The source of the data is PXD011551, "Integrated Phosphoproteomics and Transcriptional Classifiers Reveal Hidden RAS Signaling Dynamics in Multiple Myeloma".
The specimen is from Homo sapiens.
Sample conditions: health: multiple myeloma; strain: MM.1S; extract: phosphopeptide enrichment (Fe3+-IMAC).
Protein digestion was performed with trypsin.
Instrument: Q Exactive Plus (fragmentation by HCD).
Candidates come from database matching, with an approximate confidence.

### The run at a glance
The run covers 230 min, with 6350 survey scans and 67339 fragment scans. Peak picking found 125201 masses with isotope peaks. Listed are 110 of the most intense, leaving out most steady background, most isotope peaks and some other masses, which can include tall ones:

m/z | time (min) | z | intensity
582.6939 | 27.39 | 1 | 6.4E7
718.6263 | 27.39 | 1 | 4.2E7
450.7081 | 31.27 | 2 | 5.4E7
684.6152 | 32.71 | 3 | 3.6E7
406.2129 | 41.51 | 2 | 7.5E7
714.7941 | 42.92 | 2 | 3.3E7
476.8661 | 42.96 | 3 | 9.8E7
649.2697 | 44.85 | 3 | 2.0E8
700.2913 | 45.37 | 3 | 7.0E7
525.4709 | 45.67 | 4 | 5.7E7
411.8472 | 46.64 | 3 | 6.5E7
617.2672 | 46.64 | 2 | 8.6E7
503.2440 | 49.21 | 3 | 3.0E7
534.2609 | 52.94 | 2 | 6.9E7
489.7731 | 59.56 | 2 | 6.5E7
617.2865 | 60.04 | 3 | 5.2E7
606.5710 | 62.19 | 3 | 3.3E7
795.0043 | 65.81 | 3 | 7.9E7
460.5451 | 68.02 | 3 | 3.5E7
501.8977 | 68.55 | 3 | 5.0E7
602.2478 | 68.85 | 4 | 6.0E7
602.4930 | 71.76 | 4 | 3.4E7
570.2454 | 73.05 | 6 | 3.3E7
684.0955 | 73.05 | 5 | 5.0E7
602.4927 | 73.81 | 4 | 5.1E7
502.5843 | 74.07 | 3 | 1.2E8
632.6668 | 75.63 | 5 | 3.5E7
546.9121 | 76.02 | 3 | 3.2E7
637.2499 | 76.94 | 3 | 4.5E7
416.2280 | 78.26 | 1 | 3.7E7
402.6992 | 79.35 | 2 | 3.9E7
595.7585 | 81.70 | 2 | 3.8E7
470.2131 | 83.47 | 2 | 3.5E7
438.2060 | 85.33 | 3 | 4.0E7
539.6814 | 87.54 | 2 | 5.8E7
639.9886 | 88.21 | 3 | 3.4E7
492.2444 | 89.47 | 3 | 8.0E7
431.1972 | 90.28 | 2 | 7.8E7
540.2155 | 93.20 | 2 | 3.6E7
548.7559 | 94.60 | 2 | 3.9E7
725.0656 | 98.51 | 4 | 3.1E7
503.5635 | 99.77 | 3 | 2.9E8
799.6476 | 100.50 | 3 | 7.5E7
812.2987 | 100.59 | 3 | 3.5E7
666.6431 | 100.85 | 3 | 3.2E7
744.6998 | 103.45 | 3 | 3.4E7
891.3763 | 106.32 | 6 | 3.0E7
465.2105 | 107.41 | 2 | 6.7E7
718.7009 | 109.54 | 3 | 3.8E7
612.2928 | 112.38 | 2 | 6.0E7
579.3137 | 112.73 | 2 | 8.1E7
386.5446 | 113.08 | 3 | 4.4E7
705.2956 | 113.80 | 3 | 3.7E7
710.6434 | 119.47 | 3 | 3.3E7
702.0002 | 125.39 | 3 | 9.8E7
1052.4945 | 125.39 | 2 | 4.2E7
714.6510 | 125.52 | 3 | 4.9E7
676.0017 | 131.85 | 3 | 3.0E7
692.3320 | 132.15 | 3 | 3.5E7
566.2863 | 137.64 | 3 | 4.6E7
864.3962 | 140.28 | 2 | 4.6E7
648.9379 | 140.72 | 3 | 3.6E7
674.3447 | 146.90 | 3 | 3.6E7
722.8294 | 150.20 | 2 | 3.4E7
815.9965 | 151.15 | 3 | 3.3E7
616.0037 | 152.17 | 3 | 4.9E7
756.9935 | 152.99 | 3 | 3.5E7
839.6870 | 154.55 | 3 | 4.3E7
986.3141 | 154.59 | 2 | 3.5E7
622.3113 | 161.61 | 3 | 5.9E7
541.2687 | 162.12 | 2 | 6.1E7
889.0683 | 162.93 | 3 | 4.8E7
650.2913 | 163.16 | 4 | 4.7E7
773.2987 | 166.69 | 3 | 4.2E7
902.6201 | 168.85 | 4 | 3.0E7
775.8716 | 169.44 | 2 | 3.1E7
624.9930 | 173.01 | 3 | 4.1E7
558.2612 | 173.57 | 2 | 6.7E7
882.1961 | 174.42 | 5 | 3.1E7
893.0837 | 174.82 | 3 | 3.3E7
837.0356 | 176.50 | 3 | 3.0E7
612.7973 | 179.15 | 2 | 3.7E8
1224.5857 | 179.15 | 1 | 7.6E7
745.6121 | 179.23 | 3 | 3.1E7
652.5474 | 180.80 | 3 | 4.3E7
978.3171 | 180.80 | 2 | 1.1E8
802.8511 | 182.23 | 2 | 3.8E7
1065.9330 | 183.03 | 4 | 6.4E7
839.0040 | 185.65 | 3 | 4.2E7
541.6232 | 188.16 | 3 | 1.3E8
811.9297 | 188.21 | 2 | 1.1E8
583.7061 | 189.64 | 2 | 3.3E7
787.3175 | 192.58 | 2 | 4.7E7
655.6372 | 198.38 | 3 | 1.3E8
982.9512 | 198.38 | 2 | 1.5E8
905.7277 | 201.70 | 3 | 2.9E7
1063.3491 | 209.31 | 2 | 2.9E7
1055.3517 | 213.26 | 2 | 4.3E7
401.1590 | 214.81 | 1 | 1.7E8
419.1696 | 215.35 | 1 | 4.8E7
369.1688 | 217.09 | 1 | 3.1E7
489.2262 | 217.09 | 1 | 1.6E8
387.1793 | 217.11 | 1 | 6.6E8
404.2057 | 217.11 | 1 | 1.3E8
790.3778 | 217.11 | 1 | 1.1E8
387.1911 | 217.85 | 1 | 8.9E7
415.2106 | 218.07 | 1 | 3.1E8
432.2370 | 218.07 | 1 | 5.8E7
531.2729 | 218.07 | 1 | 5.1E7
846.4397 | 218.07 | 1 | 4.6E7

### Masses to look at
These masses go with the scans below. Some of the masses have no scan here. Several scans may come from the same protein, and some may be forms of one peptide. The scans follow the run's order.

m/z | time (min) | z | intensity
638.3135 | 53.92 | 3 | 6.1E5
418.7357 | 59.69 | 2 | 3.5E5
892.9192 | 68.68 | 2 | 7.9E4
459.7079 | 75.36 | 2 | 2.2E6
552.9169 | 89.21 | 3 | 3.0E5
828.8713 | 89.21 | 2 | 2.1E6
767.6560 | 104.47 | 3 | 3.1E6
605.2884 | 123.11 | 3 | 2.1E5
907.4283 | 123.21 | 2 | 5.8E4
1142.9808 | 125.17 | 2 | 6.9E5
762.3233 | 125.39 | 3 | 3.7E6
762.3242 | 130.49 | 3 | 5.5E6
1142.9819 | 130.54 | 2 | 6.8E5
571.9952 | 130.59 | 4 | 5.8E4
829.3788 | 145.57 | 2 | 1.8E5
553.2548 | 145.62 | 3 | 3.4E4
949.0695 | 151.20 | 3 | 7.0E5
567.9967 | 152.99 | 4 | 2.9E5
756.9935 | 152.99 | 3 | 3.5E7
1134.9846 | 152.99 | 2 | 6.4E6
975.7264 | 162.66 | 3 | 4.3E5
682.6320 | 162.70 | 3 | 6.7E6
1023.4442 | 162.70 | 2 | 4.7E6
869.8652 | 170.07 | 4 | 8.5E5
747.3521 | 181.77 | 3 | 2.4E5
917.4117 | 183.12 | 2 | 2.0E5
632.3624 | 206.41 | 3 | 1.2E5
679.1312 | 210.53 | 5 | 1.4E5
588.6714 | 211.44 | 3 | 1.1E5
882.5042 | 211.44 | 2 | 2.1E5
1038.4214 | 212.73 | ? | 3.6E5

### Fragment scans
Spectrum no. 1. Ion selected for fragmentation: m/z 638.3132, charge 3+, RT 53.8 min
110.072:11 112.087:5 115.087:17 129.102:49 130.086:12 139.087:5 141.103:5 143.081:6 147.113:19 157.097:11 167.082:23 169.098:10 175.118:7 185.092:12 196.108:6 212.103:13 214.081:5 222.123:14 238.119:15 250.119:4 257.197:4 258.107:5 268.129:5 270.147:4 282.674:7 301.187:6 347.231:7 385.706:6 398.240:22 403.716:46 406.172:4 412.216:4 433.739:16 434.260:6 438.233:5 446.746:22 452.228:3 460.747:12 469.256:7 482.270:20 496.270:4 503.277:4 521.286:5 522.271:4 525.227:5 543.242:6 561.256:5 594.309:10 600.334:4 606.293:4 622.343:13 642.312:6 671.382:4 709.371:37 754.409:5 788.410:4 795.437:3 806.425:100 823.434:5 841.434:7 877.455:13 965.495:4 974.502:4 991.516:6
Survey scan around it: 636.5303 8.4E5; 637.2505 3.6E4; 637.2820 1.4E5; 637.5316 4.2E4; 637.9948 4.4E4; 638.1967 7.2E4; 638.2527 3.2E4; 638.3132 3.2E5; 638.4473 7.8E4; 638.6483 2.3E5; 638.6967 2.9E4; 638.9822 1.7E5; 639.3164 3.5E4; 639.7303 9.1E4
Proposed sequence: KKEVDATS[Phospho]PAPSTSSTVK
Match confidence: very likely
Peak annotations: 129.102 b2++ | 130.086 y1-NH3+ | 141.103 internal-PA-CO | 147.113 y1+ | 157.097 internal-PS-CO | 167.082 internal-PS-H2O | 169.098 internal-PA | 185.092 internal-PS | 257.197 b2+ | 347.231 y3+ | 403.716 y8++ | 434.260 y4+ | 503.277 y5-H2O+ | 521.286 y5+ | 522.271 y11-H3PO4++ | 600.334 b5+ | 622.343 y6+ | 671.382 b6+ | 709.371 y7+ | 754.409 b7-H2O+ | 788.410 y8-H2O+ | 806.425 y8+ | 841.434 b8-H3PO4+ | 877.455 y9+ | 974.502 y10+

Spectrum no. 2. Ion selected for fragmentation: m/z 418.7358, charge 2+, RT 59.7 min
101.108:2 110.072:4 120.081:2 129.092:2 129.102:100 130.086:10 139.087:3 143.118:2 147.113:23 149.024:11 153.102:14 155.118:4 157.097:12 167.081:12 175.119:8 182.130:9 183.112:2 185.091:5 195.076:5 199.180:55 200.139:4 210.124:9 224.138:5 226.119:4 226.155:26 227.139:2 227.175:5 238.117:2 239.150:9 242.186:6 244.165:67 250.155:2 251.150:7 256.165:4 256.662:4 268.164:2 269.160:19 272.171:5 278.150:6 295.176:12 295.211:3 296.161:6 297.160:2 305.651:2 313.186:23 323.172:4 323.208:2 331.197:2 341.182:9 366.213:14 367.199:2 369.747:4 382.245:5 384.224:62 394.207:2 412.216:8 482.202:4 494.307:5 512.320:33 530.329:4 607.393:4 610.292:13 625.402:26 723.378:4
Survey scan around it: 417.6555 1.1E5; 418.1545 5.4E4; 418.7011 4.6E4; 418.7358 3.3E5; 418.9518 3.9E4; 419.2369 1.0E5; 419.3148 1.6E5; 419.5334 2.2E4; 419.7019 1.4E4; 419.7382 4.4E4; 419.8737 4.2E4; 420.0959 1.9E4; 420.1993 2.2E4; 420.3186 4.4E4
Proposed sequence: KAILS[Phospho]PK
Match confidence: likely
Other candidates: LLGT[Phospho]KPK [long shot]
More than one sequence is compatible with the scan.
Peak annotations, assuming the first: 101.108 a1+ | 129.102 y1-H2O+ | 130.086 y1-NH3+ | 147.113 y1+ | 182.130 b2-H2O+ | 183.112 b2-NH3+ | 200.139 b2+ | 226.155 y2-H2O+ | 227.139 y2-NH3+ | 244.165 y2+ | 295.211 b3-H2O+ | 297.160 b5++ | 313.186 y3-H3PO4+ | 369.747 precursor-H3PO4++

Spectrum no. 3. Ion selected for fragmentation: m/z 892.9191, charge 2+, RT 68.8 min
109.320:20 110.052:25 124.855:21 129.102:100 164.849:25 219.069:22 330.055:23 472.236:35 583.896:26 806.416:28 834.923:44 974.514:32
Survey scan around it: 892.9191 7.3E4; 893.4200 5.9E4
Proposed sequence: KEVDATS[Phospho]PAPSTSSTVK
Match confidence: toss-up
Other candidates: KEVDAT[Phospho]SPAPSTSSTVK [long shot]
The doubt is over which residue is modified.
Peak annotations, assuming the first: 129.102 y1-H2O+ | 472.236 b4+ | 806.416 y8+ | 974.514 y10+

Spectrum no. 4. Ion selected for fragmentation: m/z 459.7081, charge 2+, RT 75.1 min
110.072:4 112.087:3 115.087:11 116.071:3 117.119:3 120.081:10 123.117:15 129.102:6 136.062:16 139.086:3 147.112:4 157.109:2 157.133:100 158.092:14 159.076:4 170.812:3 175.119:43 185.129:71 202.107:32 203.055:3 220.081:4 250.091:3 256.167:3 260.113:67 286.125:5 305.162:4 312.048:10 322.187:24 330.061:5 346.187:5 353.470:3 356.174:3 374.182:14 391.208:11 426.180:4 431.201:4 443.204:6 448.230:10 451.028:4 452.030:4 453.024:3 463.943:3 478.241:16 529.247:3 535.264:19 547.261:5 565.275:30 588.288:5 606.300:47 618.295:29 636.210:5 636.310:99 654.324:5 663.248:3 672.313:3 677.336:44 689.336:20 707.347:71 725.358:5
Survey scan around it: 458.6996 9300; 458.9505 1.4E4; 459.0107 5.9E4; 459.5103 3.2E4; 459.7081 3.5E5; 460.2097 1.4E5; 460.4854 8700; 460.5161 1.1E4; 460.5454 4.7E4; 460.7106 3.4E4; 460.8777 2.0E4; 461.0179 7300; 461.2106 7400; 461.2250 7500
Proposed sequence: IAASSS[Phospho]FR
Match confidence: toss-up
Other candidates: IAASS[Phospho]SFR [long shot]; IAAS[Phospho]SSFR [long shot]
The doubt is over which residue is modified.
Peak annotations, assuming the first: 112.087 immonium R-NH3 | 120.081 immonium F | 157.109 y1-H2O+ | 157.133 a2+ | 158.092 y1-NH3+ | 159.076 internal-AS | 175.119 y1+ | 185.129 b2+ | 256.167 b3+ | 305.162 y2-NH3+ | 322.187 y2+ | 391.208 y3-H3PO4+ | 478.241 y4-H3PO4+ | 565.275 y5-H3PO4+ | 636.310 y6-H3PO4+ | 663.248 y5+ | 707.347 y7-H3PO4+

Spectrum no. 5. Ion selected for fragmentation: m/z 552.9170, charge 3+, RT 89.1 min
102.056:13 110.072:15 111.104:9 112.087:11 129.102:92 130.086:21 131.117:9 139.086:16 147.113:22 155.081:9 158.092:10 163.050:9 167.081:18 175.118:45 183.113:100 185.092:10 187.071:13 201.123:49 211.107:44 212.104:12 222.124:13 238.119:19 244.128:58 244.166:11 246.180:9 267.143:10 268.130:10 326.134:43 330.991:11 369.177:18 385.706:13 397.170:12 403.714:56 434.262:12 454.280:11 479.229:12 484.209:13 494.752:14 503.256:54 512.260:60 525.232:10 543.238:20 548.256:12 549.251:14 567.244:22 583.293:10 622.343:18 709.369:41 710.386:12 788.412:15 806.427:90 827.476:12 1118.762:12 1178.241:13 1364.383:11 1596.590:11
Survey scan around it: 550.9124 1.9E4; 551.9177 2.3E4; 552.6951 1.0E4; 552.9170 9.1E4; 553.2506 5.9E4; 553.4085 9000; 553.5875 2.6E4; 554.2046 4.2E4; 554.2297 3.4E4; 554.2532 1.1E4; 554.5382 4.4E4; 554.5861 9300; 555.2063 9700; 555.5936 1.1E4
Against scan 1, this peptide measures about 256.19 Da lighter. Recurring here: scan 1's y1+, y4+, y6+, y7+, y8+ and y8++.
Proposed sequence: EVDATS[Phospho]PAPSTSSTVK
Match confidence: very likely
Other candidates: EVDAT[Phospho]SPAPSTSSTVK [long shot]
The doubt is over which residue is modified.
Peak annotations, assuming the first: 102.056 a1+ | 129.102 y1-H2O+ | 130.086 y1-NH3+ | 147.113 y1+ | 201.123 a2+ | 211.107 b2-H2O+ | 246.180 y2+ | 326.134 b3-H2O+ | 397.170 b4-H2O+ | 403.714 y8++ | 434.262 y4+ | 622.343 y6+ | 709.369 y7+ | 788.412 y8-H2O+ | 806.427 y8+

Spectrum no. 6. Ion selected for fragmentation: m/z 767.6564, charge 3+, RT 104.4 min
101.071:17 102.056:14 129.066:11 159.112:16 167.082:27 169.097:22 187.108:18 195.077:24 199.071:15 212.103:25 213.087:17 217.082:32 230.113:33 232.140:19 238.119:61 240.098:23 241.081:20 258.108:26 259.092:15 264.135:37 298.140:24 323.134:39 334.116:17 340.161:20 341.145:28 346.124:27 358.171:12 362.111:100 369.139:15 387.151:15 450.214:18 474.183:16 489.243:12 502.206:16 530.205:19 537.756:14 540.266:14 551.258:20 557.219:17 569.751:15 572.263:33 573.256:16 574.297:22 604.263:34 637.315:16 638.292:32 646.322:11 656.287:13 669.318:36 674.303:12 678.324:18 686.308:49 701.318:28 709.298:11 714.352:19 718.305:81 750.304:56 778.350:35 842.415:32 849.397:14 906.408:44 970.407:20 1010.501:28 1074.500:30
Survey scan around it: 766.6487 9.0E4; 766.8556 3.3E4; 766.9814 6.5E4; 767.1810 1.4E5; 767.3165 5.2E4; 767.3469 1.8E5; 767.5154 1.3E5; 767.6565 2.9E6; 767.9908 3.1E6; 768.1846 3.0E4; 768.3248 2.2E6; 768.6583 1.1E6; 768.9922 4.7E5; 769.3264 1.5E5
Proposed sequence: VSEEQTQPPS[Phospho]PAGAGM[Oxidation]STAM[Oxidation]GR
Match confidence: near certain
Peak annotations: 101.071 immonium Q | 102.056 immonium E | 159.112 a2+ | 169.097 b2-H2O+ | 187.108 b2+ | 232.140 y2+ | 298.140 b3-H2O+ | 340.161 internal-QTQ-H2O | 346.124 internal-SEE | 358.171 internal-QTQ | 362.111 internal-PPS[Phospho] | 369.139 internal-EEQ-H2O | 387.151 internal-EEQ | 450.214 y4+ | 474.183 internal-SEEQ | 530.205 internal-PPS[Phospho]PA | 537.756 y12-CH4SO++ | 551.258 y5+ | 569.751 y12++ | 573.256 b5+ | 574.297 y6-CH4SO+ | 604.263 y13-H3PO4++ | 638.292 y6+ | 656.287 b6-H2O+ | 674.303 b6+ | 701.318 y15-H3PO4++ | 718.305 y15-CH4SO++ | 750.304 y15++ | 778.350 y8-CH4SO+ | 906.408 y10-CH4SO+ | 970.407 y10+ | 1074.500 y12-CH4SO+

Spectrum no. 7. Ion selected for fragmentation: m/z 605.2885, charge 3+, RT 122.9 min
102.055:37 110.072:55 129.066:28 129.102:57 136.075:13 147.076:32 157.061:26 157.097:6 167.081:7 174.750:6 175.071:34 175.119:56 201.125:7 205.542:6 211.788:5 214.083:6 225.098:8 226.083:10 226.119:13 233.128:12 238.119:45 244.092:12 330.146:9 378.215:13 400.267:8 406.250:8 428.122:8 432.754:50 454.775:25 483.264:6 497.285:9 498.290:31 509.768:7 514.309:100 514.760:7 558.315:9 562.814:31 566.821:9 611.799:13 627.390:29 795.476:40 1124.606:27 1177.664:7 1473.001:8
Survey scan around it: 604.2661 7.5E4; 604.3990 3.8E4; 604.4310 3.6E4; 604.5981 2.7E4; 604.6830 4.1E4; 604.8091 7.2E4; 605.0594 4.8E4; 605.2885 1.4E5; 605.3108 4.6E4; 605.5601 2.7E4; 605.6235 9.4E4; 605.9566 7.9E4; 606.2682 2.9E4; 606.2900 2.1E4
Proposed sequence: SSSSSGVPYS[Phospho]PAIPNKR
Match confidence: very likely
Peak annotations: 129.102 internal-GV-CO | 136.075 immonium Y | 147.076 a2+ | 157.061 b2-H2O+ | 157.097 internal-GV | 175.071 b2+ | 175.119 y1+ | 244.092 b3-H2O+ | 428.122 internal-PYS[Phospho] | 432.754 y8-H3PO4++ | 497.285 y4-NH3+ | 514.309 y4+ | 562.814 y10-H3PO4++ | 611.799 y10++ | 627.390 y5+ | 795.476 y7+ | 1124.606 y10-H3PO4+

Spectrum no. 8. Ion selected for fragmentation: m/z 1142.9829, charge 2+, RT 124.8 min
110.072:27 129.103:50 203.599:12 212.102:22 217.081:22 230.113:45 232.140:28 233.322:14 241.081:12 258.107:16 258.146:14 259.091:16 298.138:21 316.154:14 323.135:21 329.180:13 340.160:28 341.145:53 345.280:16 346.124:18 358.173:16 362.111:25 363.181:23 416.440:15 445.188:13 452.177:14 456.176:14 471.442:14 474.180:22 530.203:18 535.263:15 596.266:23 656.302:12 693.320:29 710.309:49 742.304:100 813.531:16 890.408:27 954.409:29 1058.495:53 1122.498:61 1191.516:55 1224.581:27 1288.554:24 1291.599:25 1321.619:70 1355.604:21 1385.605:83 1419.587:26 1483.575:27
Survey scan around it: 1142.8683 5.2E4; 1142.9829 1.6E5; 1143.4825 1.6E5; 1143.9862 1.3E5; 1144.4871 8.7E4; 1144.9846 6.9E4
Compared with scan 6, the neutral mass is about 16.00 Da lighter. Shared peaks include scan 6's y2+. Moved by the same mass, divided by the ion's charge: scan 6's y5+ to 535.263, y10+ to 954.409, y15++ to 742.304.
Proposed sequence: VSEEQTQPPS[Phospho]PAGAGM[Oxidation]STAMGR
Match confidence: very likely
Peak annotations: 232.140 y2+ | 298.138 b3-H2O+ | 340.160 internal-QTQ-H2O | 346.124 internal-SEE | 358.173 internal-QTQ | 362.111 internal-PPS[Phospho] | 363.181 y3+ | 445.188 b4+ | 474.180 internal-SEEQ | 530.203 internal-PPS[Phospho]PA | 535.263 y5+ | 596.266 y13-H3PO4++ | 693.320 y15-H3PO4++ | 710.309 y15-CH4SO++ | 742.304 y15++ | 890.408 y10-CH4SO+ | 954.409 y10+ | 1058.495 y12-CH4SO+ | 1122.498 y12+ | 1191.516 y13-H3PO4+

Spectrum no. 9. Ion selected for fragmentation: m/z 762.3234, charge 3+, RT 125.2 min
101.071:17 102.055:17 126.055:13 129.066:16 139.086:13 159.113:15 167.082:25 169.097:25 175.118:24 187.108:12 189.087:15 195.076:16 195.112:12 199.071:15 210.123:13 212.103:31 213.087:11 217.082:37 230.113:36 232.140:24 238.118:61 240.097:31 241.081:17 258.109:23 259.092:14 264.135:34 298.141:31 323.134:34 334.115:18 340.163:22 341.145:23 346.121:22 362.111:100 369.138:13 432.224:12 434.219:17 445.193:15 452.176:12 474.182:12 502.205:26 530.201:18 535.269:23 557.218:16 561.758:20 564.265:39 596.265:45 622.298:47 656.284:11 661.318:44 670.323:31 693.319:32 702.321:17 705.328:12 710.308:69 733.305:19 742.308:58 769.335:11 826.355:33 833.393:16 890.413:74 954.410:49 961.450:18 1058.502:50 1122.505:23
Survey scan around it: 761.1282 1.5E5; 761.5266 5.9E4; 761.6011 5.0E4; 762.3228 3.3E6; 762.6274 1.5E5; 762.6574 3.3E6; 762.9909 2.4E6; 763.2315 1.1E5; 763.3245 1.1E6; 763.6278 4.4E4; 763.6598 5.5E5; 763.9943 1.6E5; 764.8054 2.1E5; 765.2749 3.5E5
Same neutral mass as scan 8, in a different charge state and at about the same time. Recurring here: that scan's b4+, y2+, y5+, y10+, y12+ and y15++.
Proposed sequence: VSEEQTQPPS[Phospho]PAGAGM[Oxidation]STAMGR
Match confidence: near certain
Peak annotations: 101.071 immonium Q | 102.055 immonium E | 159.113 a2+ | 169.097 b2-H2O+ | 175.118 y1+ | 187.108 b2+ | 232.140 y2+ | 298.141 b3-H2O+ | 362.111 internal-PPS[Phospho] | 434.219 y4+ | 445.193 b4+ | 474.182 internal-SEEQ | 530.201 internal-PPS[Phospho]PA | 535.269 y5+ | 561.758 y12++ | 596.265 y13-H3PO4++ | 622.298 y6+ | 656.284 b6-H2O+ | 693.319 y15-H3PO4++ | 710.308 y15-CH4SO++ | 733.305 y15-H2O++ | 742.308 y15++ | 769.335 y7+ | 826.355 y8+ | 833.393 y9-CH4SO+ | 890.413 y10-CH4SO+ | 954.410 y10+ | 961.450 y11-CH4SO+ | 1058.502 y12-CH4SO+ | 1122.505 y12+

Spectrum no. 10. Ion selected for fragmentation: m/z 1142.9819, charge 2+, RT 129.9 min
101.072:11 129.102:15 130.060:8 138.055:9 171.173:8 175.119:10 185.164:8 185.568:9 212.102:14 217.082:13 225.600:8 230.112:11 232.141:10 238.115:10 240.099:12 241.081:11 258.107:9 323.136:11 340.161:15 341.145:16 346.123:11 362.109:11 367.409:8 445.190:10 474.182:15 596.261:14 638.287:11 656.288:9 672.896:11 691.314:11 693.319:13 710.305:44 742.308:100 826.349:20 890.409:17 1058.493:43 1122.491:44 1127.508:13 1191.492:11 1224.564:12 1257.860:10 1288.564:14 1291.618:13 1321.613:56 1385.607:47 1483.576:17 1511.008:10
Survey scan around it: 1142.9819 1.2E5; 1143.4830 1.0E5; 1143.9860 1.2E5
The same neutral mass as scan 9, at another charge, but 5 min later. A modification may sit on another residue here, which would move the fragments between the two sites. The peaks in common include scan 9's b4+, y1+, y2+, y8+, y12+ and y15++.
Proposed sequence: VSEEQTQPPS[Phospho]PAGAGMSTAM[Oxidation]GR
Match confidence: very likely
Peak annotations: 101.072 immonium Q | 175.119 y1+ | 232.141 y2+ | 346.123 internal-SEE | 362.109 internal-PPS[Phospho] | 445.190 b4+ | 474.182 internal-SEEQ | 596.261 y13-H3PO4++ | 638.287 y6+ | 656.288 b6-H2O+ | 693.319 y15-H3PO4++ | 710.305 y15-CH4SO++ | 742.308 y15++ | 826.349 y8+ | 890.409 y10-CH4SO+ | 1058.493 y12-CH4SO+ | 1122.491 y12+ | 1288.564 y14-H3PO4+ | 1385.607 y15-H3PO4+ | 1483.576 y15+

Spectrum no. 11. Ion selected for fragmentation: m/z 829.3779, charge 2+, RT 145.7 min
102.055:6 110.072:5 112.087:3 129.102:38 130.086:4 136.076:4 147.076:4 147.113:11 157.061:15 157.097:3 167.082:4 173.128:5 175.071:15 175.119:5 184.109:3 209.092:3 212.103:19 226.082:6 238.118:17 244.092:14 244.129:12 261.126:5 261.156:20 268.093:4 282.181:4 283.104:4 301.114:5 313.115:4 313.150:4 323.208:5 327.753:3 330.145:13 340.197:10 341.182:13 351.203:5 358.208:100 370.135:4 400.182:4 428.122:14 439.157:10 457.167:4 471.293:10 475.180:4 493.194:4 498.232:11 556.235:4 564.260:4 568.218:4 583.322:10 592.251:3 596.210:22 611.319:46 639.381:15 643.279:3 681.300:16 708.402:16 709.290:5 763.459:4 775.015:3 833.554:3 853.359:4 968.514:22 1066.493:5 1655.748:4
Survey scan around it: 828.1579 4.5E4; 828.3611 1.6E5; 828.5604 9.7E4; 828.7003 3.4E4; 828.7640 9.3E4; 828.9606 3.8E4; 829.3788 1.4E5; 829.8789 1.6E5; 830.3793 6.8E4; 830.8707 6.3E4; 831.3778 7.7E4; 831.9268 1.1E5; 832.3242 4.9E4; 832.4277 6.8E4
Against scan 7, the neutral mass is about 156.10 Da lighter. Recurring here: scan 7's b2+. Shifted by that mass: that scan's y4+ to 358.208 (y3+ here), y5+ to 471.293 (y4+ here), y7+ to 639.381 (y6+ here).
Proposed sequence: SSSSSGVPYS[Phospho]PAIPNK
Match confidence: near certain
Peak annotations: 129.102 y1-H2O+ | 130.086 y1-NH3+ | 136.076 immonium Y | 147.076 a2+ | 147.113 y1+ | 157.061 b2-H2O+ | 157.097 internal-GV | 175.071 b2+ | 184.109 internal-PN-CO | 212.103 internal-PN | 244.092 b3-H2O+ | 244.129 y2-NH3+ | 261.156 y2+ | 282.181 internal-PAI | 340.197 y3-H2O+ | 341.182 y3-NH3+ | 358.208 y3+ | 428.122 internal-PYS[Phospho] | 471.293 y4+ | 475.180 b6-H2O+ | 564.260 a7+ | 592.251 b7+ | 596.210 internal-PYS[Phospho]PA | 639.381 y6+ | 708.402 y7-H3PO4+ | 709.290 internal-PYS[Phospho]PAI | 968.514 y9-H3PO4+ | 1066.493 y9+

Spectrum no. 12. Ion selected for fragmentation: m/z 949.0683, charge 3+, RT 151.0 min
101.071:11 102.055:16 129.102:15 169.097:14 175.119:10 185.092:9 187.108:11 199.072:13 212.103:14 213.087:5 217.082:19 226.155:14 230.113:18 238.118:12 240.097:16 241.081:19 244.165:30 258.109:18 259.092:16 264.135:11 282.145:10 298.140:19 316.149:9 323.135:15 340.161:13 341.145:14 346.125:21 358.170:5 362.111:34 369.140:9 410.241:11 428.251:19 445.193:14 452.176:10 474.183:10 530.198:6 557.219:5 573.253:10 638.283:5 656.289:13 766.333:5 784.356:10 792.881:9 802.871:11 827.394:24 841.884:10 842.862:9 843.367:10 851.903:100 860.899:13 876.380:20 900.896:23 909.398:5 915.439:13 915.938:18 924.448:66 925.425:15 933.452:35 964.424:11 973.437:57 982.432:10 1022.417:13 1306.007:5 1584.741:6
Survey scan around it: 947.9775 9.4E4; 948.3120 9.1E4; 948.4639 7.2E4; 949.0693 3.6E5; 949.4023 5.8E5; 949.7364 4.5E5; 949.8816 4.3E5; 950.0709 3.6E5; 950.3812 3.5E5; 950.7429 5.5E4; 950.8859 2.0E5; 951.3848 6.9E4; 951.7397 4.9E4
Compared with scan 6, this peptide measures about 544.24 Da heavier. Shared peaks include that scan's b2+ and b5+. Shifted by that mass, divided by the ion's charge: that scan's y12++ to 841.884 (y17++ here), y15++ to 1022.417 (y20++ here).
Proposed sequence: VSEEQTQPPS[Phospho]PAGAGMSTAMGRS[Phospho]PSPK
Match confidence: toss-up
Other candidates: VSEEQTQPPS[Phospho]PAGAGMS[Phospho]TAMGRSPSPK [long shot]; VSEEQTQPPS[Phospho]PAGAGMST[Phospho]AMGRSPSPK [long shot]; VSEEQTQPPS[Phospho]PAGAGMSTAMGRSPS[Phospho]PK [long shot]
The doubt is over which residue is modified.
Peak annotations, assuming the first: 101.071 immonium Q | 102.055 immonium E | 129.102 y1-H2O+ | 169.097 b2-H2O+ | 187.108 b2+ | 226.155 y2-H2O+ | 244.165 y2+ | 264.135 internal-PSP-H2O | 282.145 internal-PSP | 298.140 b3-H2O+ | 316.149 b3+ | 340.161 internal-QTQ-H2O | 346.125 internal-SEE | 358.170 internal-QTQ | 362.111 internal-PPS[Phospho] | 410.241 y4-H2O+ | 428.251 y4+ | 445.193 b4+ | 474.183 internal-SEEQ | 530.198 internal-PPS[Phospho]PA | 573.253 b5+ | 656.289 b6-H2O+ | 784.356 b7-H2O+ | 792.881 y17-H3PO4++ | 841.884 y17++ | 876.380 y18-H3PO4++ | 973.437 y20-H3PO4++ | 1022.417 y20++ | 1584.741 y17-H3PO4+

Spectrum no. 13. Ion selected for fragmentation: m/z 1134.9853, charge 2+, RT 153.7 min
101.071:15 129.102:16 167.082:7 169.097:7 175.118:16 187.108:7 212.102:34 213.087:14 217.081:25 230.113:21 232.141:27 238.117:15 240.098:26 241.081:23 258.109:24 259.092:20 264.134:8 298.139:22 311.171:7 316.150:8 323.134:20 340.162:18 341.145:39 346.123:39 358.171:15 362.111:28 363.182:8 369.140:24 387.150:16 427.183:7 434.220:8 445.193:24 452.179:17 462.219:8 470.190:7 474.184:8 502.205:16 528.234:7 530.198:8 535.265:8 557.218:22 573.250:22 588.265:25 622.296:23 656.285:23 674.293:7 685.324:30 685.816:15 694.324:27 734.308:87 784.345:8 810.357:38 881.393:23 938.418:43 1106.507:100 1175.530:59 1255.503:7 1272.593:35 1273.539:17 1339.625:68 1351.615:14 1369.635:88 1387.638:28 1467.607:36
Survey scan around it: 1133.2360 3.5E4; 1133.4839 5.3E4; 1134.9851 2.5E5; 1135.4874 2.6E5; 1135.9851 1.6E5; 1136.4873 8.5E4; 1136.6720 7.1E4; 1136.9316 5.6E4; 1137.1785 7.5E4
Compared with scan 9, the neutral mass is about 15.99 Da lighter. Recurring here: that scan's b2+, b4+, y1+, y2+, y4+, y5+ and y6+. Shifted by that mass, divided by the ion's charge: scan 9's y8+ to 810.357, y10+ to 938.418, y12+ to 1106.507, y15++ to 734.308.
Proposed sequence: VSEEQTQPPS[Phospho]PAGAGMSTAMGR
Match confidence: near certain
Peak annotations: 101.071 immonium Q | 169.097 b2-H2O+ | 175.118 y1+ | 187.108 b2+ | 212.102 internal-QT-H2O | 217.081 internal-SE | 230.113 internal-QT | 232.141 y2+ | 240.098 internal-EQ-H2O | 241.081 internal-EE-H2O | 258.109 internal-EQ | 259.092 internal-EE | 298.139 b3-H2O+ | 316.150 b3+ | 340.162 internal-QTQ-H2O | 346.123 internal-SEE | 358.171 internal-QTQ | 362.111 internal-PPS[Phospho] | 363.182 y3+ | 369.140 internal-EEQ-H2O | 387.150 internal-EEQ | 427.183 b4-H2O+ | 434.220 y4+ | 445.193 b4+ | 474.184 internal-SEEQ | 530.198 internal-PPS[Phospho]PA | 535.265 y5+ | 573.250 b5+ | 588.265 y13-H3PO4++ | 622.296 y6+ | 656.285 b6-H2O+ | 674.293 b6+ | 685.324 y15-H3PO4++ | 734.308 y15++ | 784.345 b7-H2O+ | 810.357 y8+ | 881.393 y9+ | 938.418 y10+ | 1106.507 y12+ | 1175.530 y13-H3PO4+ | 1255.503 y13-H2O+ | 1272.593 y14-H3PO4+ | 1369.635 y15-H3PO4+ | 1467.607 y15+

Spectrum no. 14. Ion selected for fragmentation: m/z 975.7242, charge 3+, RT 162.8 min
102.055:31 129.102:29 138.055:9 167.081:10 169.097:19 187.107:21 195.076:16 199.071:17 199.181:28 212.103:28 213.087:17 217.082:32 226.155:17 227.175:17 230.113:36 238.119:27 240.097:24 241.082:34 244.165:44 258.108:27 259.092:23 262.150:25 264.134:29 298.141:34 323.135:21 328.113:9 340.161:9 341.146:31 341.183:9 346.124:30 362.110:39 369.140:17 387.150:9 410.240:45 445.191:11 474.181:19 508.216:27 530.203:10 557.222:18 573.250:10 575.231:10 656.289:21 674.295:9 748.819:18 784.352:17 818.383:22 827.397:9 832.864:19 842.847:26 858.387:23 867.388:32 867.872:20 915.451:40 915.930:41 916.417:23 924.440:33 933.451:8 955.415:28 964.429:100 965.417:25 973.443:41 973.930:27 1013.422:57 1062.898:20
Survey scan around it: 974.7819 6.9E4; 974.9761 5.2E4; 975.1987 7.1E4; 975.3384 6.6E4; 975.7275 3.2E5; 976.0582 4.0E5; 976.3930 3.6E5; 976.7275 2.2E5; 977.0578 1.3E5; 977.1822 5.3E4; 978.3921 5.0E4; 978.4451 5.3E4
Proposed sequence: VSEEQTQPPS[Phospho]PAGAGMSTAMGRS[Phospho]PS[Phospho]PK
Match confidence: toss-up
Other candidates: VSEEQTQPPS[Phospho]PAGAGMS[Phospho]TAMGRSPS[Phospho]PK [long shot]; VSEEQTQPPS[Phospho]PAGAGMST[Phospho]AMGRSPS[Phospho]PK [long shot]; VSEEQT[Phospho]QPPSPAGAGMSTAMGRS[Phospho]PS[Phospho]PK [long shot]
The doubt is over which residue is modified.
Peak annotations, assuming the first: 102.055 immonium E | 129.102 y1-H2O+ | 169.097 b2-H2O+ | 187.107 b2+ | 226.155 y2-H2O+ | 244.165 y2+ | 298.141 b3-H2O+ | 328.113 internal-SEE-H2O | 346.124 internal-SEE | 362.110 internal-PPS[Phospho] | 369.140 internal-EEQ-H2O | 387.150 internal-EEQ | 410.240 y4-H3PO4+ | 445.191 b4+ | 474.181 internal-SEEQ | 508.216 y4+ | 530.203 internal-PPS[Phospho]PA | 573.250 b5+ | 656.289 b6-H2O+ | 674.295 b6+ | 748.819 y15-H3PO4++ | 784.352 b7-H2O+ | 832.864 y17-H3PO4++ | 1013.422 y20-H3PO4++

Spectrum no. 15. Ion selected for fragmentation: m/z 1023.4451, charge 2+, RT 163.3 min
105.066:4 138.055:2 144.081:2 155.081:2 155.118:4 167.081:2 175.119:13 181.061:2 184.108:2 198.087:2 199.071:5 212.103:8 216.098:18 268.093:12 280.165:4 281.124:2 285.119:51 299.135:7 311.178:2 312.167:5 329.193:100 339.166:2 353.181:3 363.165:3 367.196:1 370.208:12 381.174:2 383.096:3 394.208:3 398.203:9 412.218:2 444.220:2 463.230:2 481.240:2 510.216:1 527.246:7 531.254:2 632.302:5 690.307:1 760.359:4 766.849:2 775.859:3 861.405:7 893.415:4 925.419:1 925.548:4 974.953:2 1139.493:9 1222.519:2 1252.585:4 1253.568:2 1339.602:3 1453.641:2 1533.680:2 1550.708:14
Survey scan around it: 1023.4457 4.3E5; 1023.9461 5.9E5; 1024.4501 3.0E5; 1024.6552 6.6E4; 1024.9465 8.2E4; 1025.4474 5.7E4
Proposed sequence: SQS[Phospho]LPNSLDYTQTSDPGR
Match confidence: near certain
Peak annotations: 155.081 internal-PG | 175.119 y1+ | 184.108 internal-PN-CO | 198.087 b2-H2O+ | 199.071 b2-NH3+ | 212.103 internal-PN | 216.098 b2+ | 281.124 internal-PNS-H2O | 285.119 b3-H3PO4+ | 299.135 internal-PNS | 312.167 y3-NH3+ | 329.193 y3+ | 383.096 b3+ | 398.203 b4-H3PO4+ | 412.218 internal-LPNS | 444.220 y4+ | 527.246 internal-PNSLD | 531.254 y5+ | 632.302 y6+ | 690.307 internal-PNSLDY | 760.359 y7+ | 766.849 y14-H2O++ | 775.859 y14++ | 861.405 y8+ | 1139.493 y10+ | 1252.585 y11+ | 1339.602 y12+ | 1533.680 y14-NH3+ | 1550.708 y14+

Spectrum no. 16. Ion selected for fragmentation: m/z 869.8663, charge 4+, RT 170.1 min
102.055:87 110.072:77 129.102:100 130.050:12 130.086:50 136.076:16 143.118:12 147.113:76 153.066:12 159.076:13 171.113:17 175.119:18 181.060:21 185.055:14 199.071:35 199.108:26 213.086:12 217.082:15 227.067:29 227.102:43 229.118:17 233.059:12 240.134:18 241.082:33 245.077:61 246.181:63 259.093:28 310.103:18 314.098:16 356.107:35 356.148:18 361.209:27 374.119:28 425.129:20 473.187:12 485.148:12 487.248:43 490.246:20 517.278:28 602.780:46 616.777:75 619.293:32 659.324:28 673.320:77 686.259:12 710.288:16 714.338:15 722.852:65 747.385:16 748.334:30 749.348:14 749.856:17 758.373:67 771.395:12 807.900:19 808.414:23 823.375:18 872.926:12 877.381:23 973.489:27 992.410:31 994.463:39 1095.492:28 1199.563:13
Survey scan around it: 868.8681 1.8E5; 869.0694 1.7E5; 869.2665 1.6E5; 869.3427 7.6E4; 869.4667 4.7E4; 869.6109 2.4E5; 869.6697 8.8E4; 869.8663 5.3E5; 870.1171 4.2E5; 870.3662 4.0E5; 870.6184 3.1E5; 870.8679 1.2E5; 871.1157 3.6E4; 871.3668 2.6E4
Proposed sequence: ASDPDEAGGPEGSEAVQSGT[Phospho]PEEPEPELEAEASK
Match confidence: long shot
Other candidates: ASDPDEAGGPEGS[Phospho]EAVQSGTPEEPEPELEAEASK [long shot]; ASDPDEAGGPEGSEAVQS[Phospho]GTPEEPEPELEAEASK [long shot]
The doubt is over which residue is modified.
Peak annotations, assuming the first: 102.055 immonium E | 129.102 y1-H2O+ | 130.086 y1-NH3+ | 147.113 y1+ | 159.076 b2+ | 487.248 y9++ | 686.259 b7+ | 747.385 y7+ | 973.489 y9+ | 1199.563 y11+

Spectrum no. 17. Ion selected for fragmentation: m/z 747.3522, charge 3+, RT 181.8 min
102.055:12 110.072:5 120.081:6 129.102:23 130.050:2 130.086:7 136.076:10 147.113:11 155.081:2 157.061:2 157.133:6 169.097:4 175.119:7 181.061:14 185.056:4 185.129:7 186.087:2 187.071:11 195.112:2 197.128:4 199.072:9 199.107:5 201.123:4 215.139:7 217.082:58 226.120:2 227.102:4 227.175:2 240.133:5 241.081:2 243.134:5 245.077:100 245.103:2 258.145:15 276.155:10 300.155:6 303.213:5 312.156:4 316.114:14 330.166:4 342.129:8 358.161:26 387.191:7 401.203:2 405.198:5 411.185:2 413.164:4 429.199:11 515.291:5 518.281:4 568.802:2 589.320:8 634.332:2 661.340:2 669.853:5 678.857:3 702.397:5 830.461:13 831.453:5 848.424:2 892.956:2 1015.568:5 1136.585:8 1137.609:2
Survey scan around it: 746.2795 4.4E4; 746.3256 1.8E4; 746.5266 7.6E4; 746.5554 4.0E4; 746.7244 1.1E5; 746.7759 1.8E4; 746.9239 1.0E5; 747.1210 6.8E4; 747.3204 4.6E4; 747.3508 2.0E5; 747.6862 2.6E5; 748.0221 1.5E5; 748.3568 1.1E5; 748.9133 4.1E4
Proposed sequence: DELADEIANSS[Phospho]GKGALALEEK
Match confidence: toss-up
Other candidates: DELADEIANS[Phospho]SGKGALALEEK [toss-up]
The doubt is over which residue is modified.
Peak annotations, assuming the first: 102.055 immonium E | 129.102 y1-H2O+ | 130.086 y1-NH3+ | 147.113 y1+ | 157.133 internal-LA-CO | 185.129 internal-LA | 186.087 internal-AN | 187.071 internal-AD | 215.139 internal-EL-CO | 217.082 a2+ | 243.134 internal-EL | 245.077 b2+ | 258.145 y2-H2O+ | 276.155 y2+ | 300.155 internal-LAD | 316.114 internal-ADE | 330.166 a3+ | 358.161 b3+ | 387.191 y3-H2O+ | 401.203 a4+ | 405.198 y3+ | 411.185 b4-H2O+ | 429.199 b4+ | 518.281 y4+ | 589.320 y5+ | 678.857 y14-H3PO4++ | 702.397 y6+ | 830.461 y8+ | 892.956 y18-H3PO4++ | 1015.568 y10+

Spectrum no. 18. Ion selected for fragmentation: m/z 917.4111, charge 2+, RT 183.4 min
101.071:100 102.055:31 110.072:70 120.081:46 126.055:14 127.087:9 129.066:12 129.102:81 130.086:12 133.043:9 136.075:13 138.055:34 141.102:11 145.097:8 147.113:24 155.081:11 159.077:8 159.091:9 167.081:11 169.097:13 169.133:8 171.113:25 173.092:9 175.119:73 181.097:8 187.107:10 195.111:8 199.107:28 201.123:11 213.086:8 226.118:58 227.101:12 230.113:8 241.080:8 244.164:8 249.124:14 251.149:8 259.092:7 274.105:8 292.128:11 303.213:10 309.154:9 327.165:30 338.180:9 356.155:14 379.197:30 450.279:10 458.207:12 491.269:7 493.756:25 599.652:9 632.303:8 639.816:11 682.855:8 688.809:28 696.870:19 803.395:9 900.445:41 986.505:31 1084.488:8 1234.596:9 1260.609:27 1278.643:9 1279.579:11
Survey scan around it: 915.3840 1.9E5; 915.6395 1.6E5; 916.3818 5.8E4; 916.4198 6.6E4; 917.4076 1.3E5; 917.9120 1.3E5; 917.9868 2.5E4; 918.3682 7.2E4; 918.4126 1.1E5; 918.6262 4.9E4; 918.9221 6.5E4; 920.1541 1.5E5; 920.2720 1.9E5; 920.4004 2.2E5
Proposed sequence: TPQMPPTT[Phospho]PSSSFFTK
Match confidence: likely
Other candidates: TPQMPPT[Phospho]TPSSSFFTK [long shot]
The doubt is over which residue is modified.
Peak annotations, assuming the first: 101.071 immonium Q | 120.081 immonium F | 129.102 y1-H2O+ | 130.086 y1-NH3+ | 147.113 y1+ | 171.113 a2+ | 181.097 b2-H2O+ | 199.107 b2+ | 309.154 b3-H2O+ | 327.165 b3+ | 458.207 b4+ | 639.816 y12-H3PO4++ | 688.809 y12++ | 803.395 y7+ | 900.445 y8+ | 1278.643 y12-H3PO4+

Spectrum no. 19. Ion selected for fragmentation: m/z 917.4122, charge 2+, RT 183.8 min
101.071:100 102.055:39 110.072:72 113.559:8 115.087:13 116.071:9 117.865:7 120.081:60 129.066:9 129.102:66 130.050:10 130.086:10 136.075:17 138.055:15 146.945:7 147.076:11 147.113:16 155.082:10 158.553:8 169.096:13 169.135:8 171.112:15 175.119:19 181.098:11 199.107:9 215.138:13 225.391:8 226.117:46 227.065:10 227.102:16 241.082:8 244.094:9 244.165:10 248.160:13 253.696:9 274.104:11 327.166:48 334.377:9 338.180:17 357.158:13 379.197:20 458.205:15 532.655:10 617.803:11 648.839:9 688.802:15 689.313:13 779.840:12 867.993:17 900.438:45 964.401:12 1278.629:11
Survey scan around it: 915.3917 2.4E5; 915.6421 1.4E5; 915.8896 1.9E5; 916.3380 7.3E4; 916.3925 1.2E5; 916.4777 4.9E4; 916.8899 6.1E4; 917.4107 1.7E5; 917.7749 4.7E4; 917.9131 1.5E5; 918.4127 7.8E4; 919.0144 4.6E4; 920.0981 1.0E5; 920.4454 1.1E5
Proposed sequence: TPQMPPTT[Phospho]PSSSFFTK
Match confidence: likely
Other candidates: TPQMPPT[Phospho]TPSSSFFTK [long shot]
The doubt is over which residue is modified.
Peak annotations, assuming the first: 101.071 immonium Q | 120.081 immonium F | 129.102 y1-H2O+ | 130.086 y1-NH3+ | 147.113 y1+ | 171.112 a2+ | 181.098 b2-H2O+ | 199.107 b2+ | 248.160 y2+ | 327.166 b3+ | 357.158 internal-PQM | 458.205 b4+ | 688.802 y12++ | 900.438 y8+ | 1278.629 y12-H3PO4+

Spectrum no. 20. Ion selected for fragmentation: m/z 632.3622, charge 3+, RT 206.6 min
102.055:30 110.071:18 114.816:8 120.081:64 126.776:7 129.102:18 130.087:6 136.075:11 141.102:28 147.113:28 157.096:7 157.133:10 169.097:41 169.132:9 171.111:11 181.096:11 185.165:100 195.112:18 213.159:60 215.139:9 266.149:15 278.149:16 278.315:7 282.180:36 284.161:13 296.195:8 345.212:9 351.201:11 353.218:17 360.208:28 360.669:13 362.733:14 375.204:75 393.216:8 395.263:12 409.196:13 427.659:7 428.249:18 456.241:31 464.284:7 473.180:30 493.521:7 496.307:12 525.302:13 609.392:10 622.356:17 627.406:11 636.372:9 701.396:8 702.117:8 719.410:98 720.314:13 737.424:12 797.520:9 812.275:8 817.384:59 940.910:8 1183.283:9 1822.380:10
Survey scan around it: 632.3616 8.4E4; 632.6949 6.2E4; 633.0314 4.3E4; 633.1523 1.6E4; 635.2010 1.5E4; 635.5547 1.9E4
Proposed sequence: IVLTSLPALAVPPPT[Phospho]PTK
Match confidence: very likely
Peak annotations: 129.102 y1-H2O+ | 130.087 y1-NH3+ | 141.102 internal-PA-CO | 147.113 y1+ | 169.097 internal-PA | 171.111 internal-AV | 185.165 a2+ | 195.112 internal-PP | 213.159 b2+ | 215.139 internal-LT | 282.180 internal-LPA | 345.212 y3+ | 353.218 internal-PALA | 360.208 y7-H3PO4++ | 360.669 y6++ | 395.263 internal-LPAL | 409.196 y7++ | 428.249 y4-H3PO4+ | 473.180 internal-PPPT[Phospho] | 496.307 b5-H2O+ | 525.302 y5-H3PO4+ | 609.392 b6-H2O+ | 622.356 y6-H3PO4+ | 627.406 b6+ | 719.410 y7-H3PO4+ | 817.384 y7+

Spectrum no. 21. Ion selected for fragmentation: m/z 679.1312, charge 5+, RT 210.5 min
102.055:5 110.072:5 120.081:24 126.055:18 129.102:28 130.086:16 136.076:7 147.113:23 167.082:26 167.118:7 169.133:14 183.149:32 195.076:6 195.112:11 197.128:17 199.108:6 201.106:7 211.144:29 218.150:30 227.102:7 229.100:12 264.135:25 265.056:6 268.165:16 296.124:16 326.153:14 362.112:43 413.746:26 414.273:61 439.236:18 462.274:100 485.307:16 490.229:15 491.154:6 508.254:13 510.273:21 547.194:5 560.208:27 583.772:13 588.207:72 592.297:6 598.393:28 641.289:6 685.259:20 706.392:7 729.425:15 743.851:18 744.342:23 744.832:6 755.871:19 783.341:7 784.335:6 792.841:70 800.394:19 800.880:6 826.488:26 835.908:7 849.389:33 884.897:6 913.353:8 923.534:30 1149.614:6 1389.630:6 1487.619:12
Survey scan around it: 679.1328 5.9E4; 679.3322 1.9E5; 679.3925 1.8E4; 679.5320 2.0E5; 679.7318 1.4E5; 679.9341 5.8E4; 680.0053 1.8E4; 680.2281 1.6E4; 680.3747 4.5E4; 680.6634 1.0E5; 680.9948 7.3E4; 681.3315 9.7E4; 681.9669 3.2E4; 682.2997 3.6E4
Proposed sequence: IPPMLS[Phospho]PVHVQDSTDLAPPS[Phospho]PEPPMLAPVAK
Match confidence: likely
Other candidates: IPPMLSPVHVQDS[Phospho]TDLAPPS[Phospho]PEPPMLAPVAK [long shot]
The doubt is over which residue is modified.
Peak annotations, assuming the first: 102.055 immonium E | 110.072 immonium H | 129.102 y1-H2O+ | 130.086 y1-NH3+ | 147.113 y1+ | 167.118 internal-PP-CO | 169.133 internal-PV-CO | 183.149 a2+ | 195.112 internal-PP | 197.128 internal-PV | 199.108 internal-PE-CO | 201.106 internal-PM-CO | 211.144 b2+ | 218.150 y2+ | 227.102 internal-PE | 229.100 internal-PM | 265.056 internal-S[Phospho]P | 268.165 internal-APV | 326.153 internal-PPM | 362.112 internal-PPS[Phospho] | 413.746 y8++ | 414.273 y4+ | 439.236 b4+ | 462.274 y9++ | 485.307 y5+ | 491.154 internal-PS[Phospho]PE | 510.273 internal-PPMLA | 588.207 internal-PPS[Phospho]PE | 598.393 y6+ | 685.259 internal-PPS[Phospho]PEP | 729.425 y7+ | 755.871 y14++ | 800.394 b15-H3PO4++ | 826.488 y8+ | 849.389 b15++ | 923.534 y9+ | 1149.614 y11+

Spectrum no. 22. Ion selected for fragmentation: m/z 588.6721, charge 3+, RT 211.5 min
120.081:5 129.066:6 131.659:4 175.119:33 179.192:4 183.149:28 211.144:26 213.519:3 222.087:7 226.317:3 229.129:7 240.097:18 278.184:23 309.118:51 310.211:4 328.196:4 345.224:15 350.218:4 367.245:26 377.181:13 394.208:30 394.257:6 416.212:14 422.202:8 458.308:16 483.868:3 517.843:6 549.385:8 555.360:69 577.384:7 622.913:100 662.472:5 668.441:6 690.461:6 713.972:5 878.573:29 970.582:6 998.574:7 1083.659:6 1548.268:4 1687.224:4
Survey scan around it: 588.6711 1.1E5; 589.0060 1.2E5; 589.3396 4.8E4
Proposed sequence: [Gln->pyro-Glu]-QQS[Phospho]LPLRPIIPLVAR
Match confidence: near certain
Peak annotations: 175.119 y1+ | 183.149 internal-LP-CO | 211.144 internal-LP | 222.087 b2-H2O+ | 229.129 y2-NH3+ | 240.097 b2+ | 278.184 y5++ | 309.118 b3-H3PO4+ | 310.211 internal-PLV | 328.196 y3-NH3+ | 345.224 y3+ | 367.245 internal-PLR | 422.202 b4-H3PO4+ | 458.308 y4+ | 517.843 y9++ | 555.360 y5+ | 577.384 internal-PLRPI | 622.913 y11++ | 668.441 y6+ | 690.461 internal-PLRPII | 713.972 y13-H3PO4++ | 878.573 y8+ | 998.574 b9-H3PO4+

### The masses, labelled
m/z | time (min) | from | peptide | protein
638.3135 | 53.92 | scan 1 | KKEVDATS[Phospho]PAPSTSSTVK | IFI16
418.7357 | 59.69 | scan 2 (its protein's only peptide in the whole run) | KAILS[Phospho]PK (uncertain) | TRPM6, if the peptide is right (rests on one peptide)
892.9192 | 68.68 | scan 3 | KEVDATS[Phospho]PAPSTSSTVK (only a guess) | IFI16, if the peptide is right
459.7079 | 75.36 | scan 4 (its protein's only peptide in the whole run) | IAASSS[Phospho]FR (site uncertain) | SH3GL1 (rests on one peptide)
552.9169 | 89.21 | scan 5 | EVDATS[Phospho]PAPSTSSTVK (site uncertain) | IFI16
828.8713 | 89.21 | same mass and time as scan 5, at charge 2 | EVDATS[Phospho]PAPSTSSTVK (site uncertain) | IFI16
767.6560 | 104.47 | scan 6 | VSEEQTQPPS[Phospho]PAGAGM[Oxidation]STAM[Oxidation]GR | IFI16
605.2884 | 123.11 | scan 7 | SSSSSGVPYS[Phospho]PAIPNKR | EXOC7
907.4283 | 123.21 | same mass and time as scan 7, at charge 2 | SSSSSGVPYS[Phospho]PAIPNKR | EXOC7
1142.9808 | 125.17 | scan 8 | VSEEQTQPPS[Phospho]PAGAGM[Oxidation]STAMGR | IFI16
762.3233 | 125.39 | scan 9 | VSEEQTQPPS[Phospho]PAGAGM[Oxidation]STAMGR | IFI16
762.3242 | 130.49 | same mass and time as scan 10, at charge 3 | VSEEQTQPPS[Phospho]PAGAGMSTAM[Oxidation]GR | IFI16
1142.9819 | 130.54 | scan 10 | VSEEQTQPPS[Phospho]PAGAGMSTAM[Oxidation]GR | IFI16
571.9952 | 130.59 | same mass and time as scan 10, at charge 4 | VSEEQTQPPS[Phospho]PAGAGMSTAM[Oxidation]GR | IFI16
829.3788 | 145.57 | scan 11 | SSSSSGVPYS[Phospho]PAIPNK | EXOC7
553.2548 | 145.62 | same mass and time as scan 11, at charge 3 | SSSSSGVPYS[Phospho]PAIPNK | EXOC7
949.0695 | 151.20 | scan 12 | VSEEQTQPPS[Phospho]PAGAGMSTAMGRS[Phospho]PSPK (site uncertain) | IFI16
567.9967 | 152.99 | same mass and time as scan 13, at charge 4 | VSEEQTQPPS[Phospho]PAGAGMSTAMGR | IFI16
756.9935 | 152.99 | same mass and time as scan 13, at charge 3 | VSEEQTQPPS[Phospho]PAGAGMSTAMGR | IFI16
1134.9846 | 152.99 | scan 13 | VSEEQTQPPS[Phospho]PAGAGMSTAMGR | IFI16
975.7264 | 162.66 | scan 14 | VSEEQTQPPS[Phospho]PAGAGMSTAMGRS[Phospho]PS[Phospho]PK (only a guess) | IFI16, if the peptide is right
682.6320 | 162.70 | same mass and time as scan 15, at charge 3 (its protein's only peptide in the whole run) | SQS[Phospho]LPNSLDYTQTSDPGR | RMDN3 (rests on one peptide)
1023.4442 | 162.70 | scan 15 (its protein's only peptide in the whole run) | SQS[Phospho]LPNSLDYTQTSDPGR | RMDN3 (rests on one peptide)
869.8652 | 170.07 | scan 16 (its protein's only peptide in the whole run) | ASDPDEAGGPEGSEAVQSGT[Phospho]PEEPEPELEAEASK (only a guess) | NOL3, if the peptide is right (rests on one peptide)
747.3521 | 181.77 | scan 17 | DELADEIANSS[Phospho]GKGALALEEK (site uncertain) | MYH9
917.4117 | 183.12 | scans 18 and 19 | TPQMPPTT[Phospho]PSSSFFTK (site uncertain) | IFI16
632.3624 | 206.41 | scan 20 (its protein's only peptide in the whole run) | IVLTSLPALAVPPPT[Phospho]PTK | DEAF1 (rests on one peptide)
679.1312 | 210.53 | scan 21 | IPPMLS[Phospho]PVHVQDSTDLAPPS[Phospho]PEPPMLAPVAK (site uncertain) | TAF3
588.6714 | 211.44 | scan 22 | [Gln->pyro-Glu]-QQS[Phospho]LPLRPIIPLVAR | TBC1D22B
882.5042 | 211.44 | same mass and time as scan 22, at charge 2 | [Gln->pyro-Glu]-QQS[Phospho]LPLRPIIPLVAR | TBC1D22B
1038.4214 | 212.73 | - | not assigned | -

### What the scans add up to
- Scans 1, 5, 6, 8, 9, 10, 12, 13, 18 and 19: 5 peptides of Gamma-interferon-inducible protein 16 (IFI16, Q16666). These scans cover residues 99-116, 144-170 and 428-443 of its 785 residues. Scans 3 and 14 may belong here too.
- Scans 7 and 11: 2 peptides of Exocyst complex component 7 (EXOC7, Q9UPT5). These scans cover residues 241-257 of its 735 residues.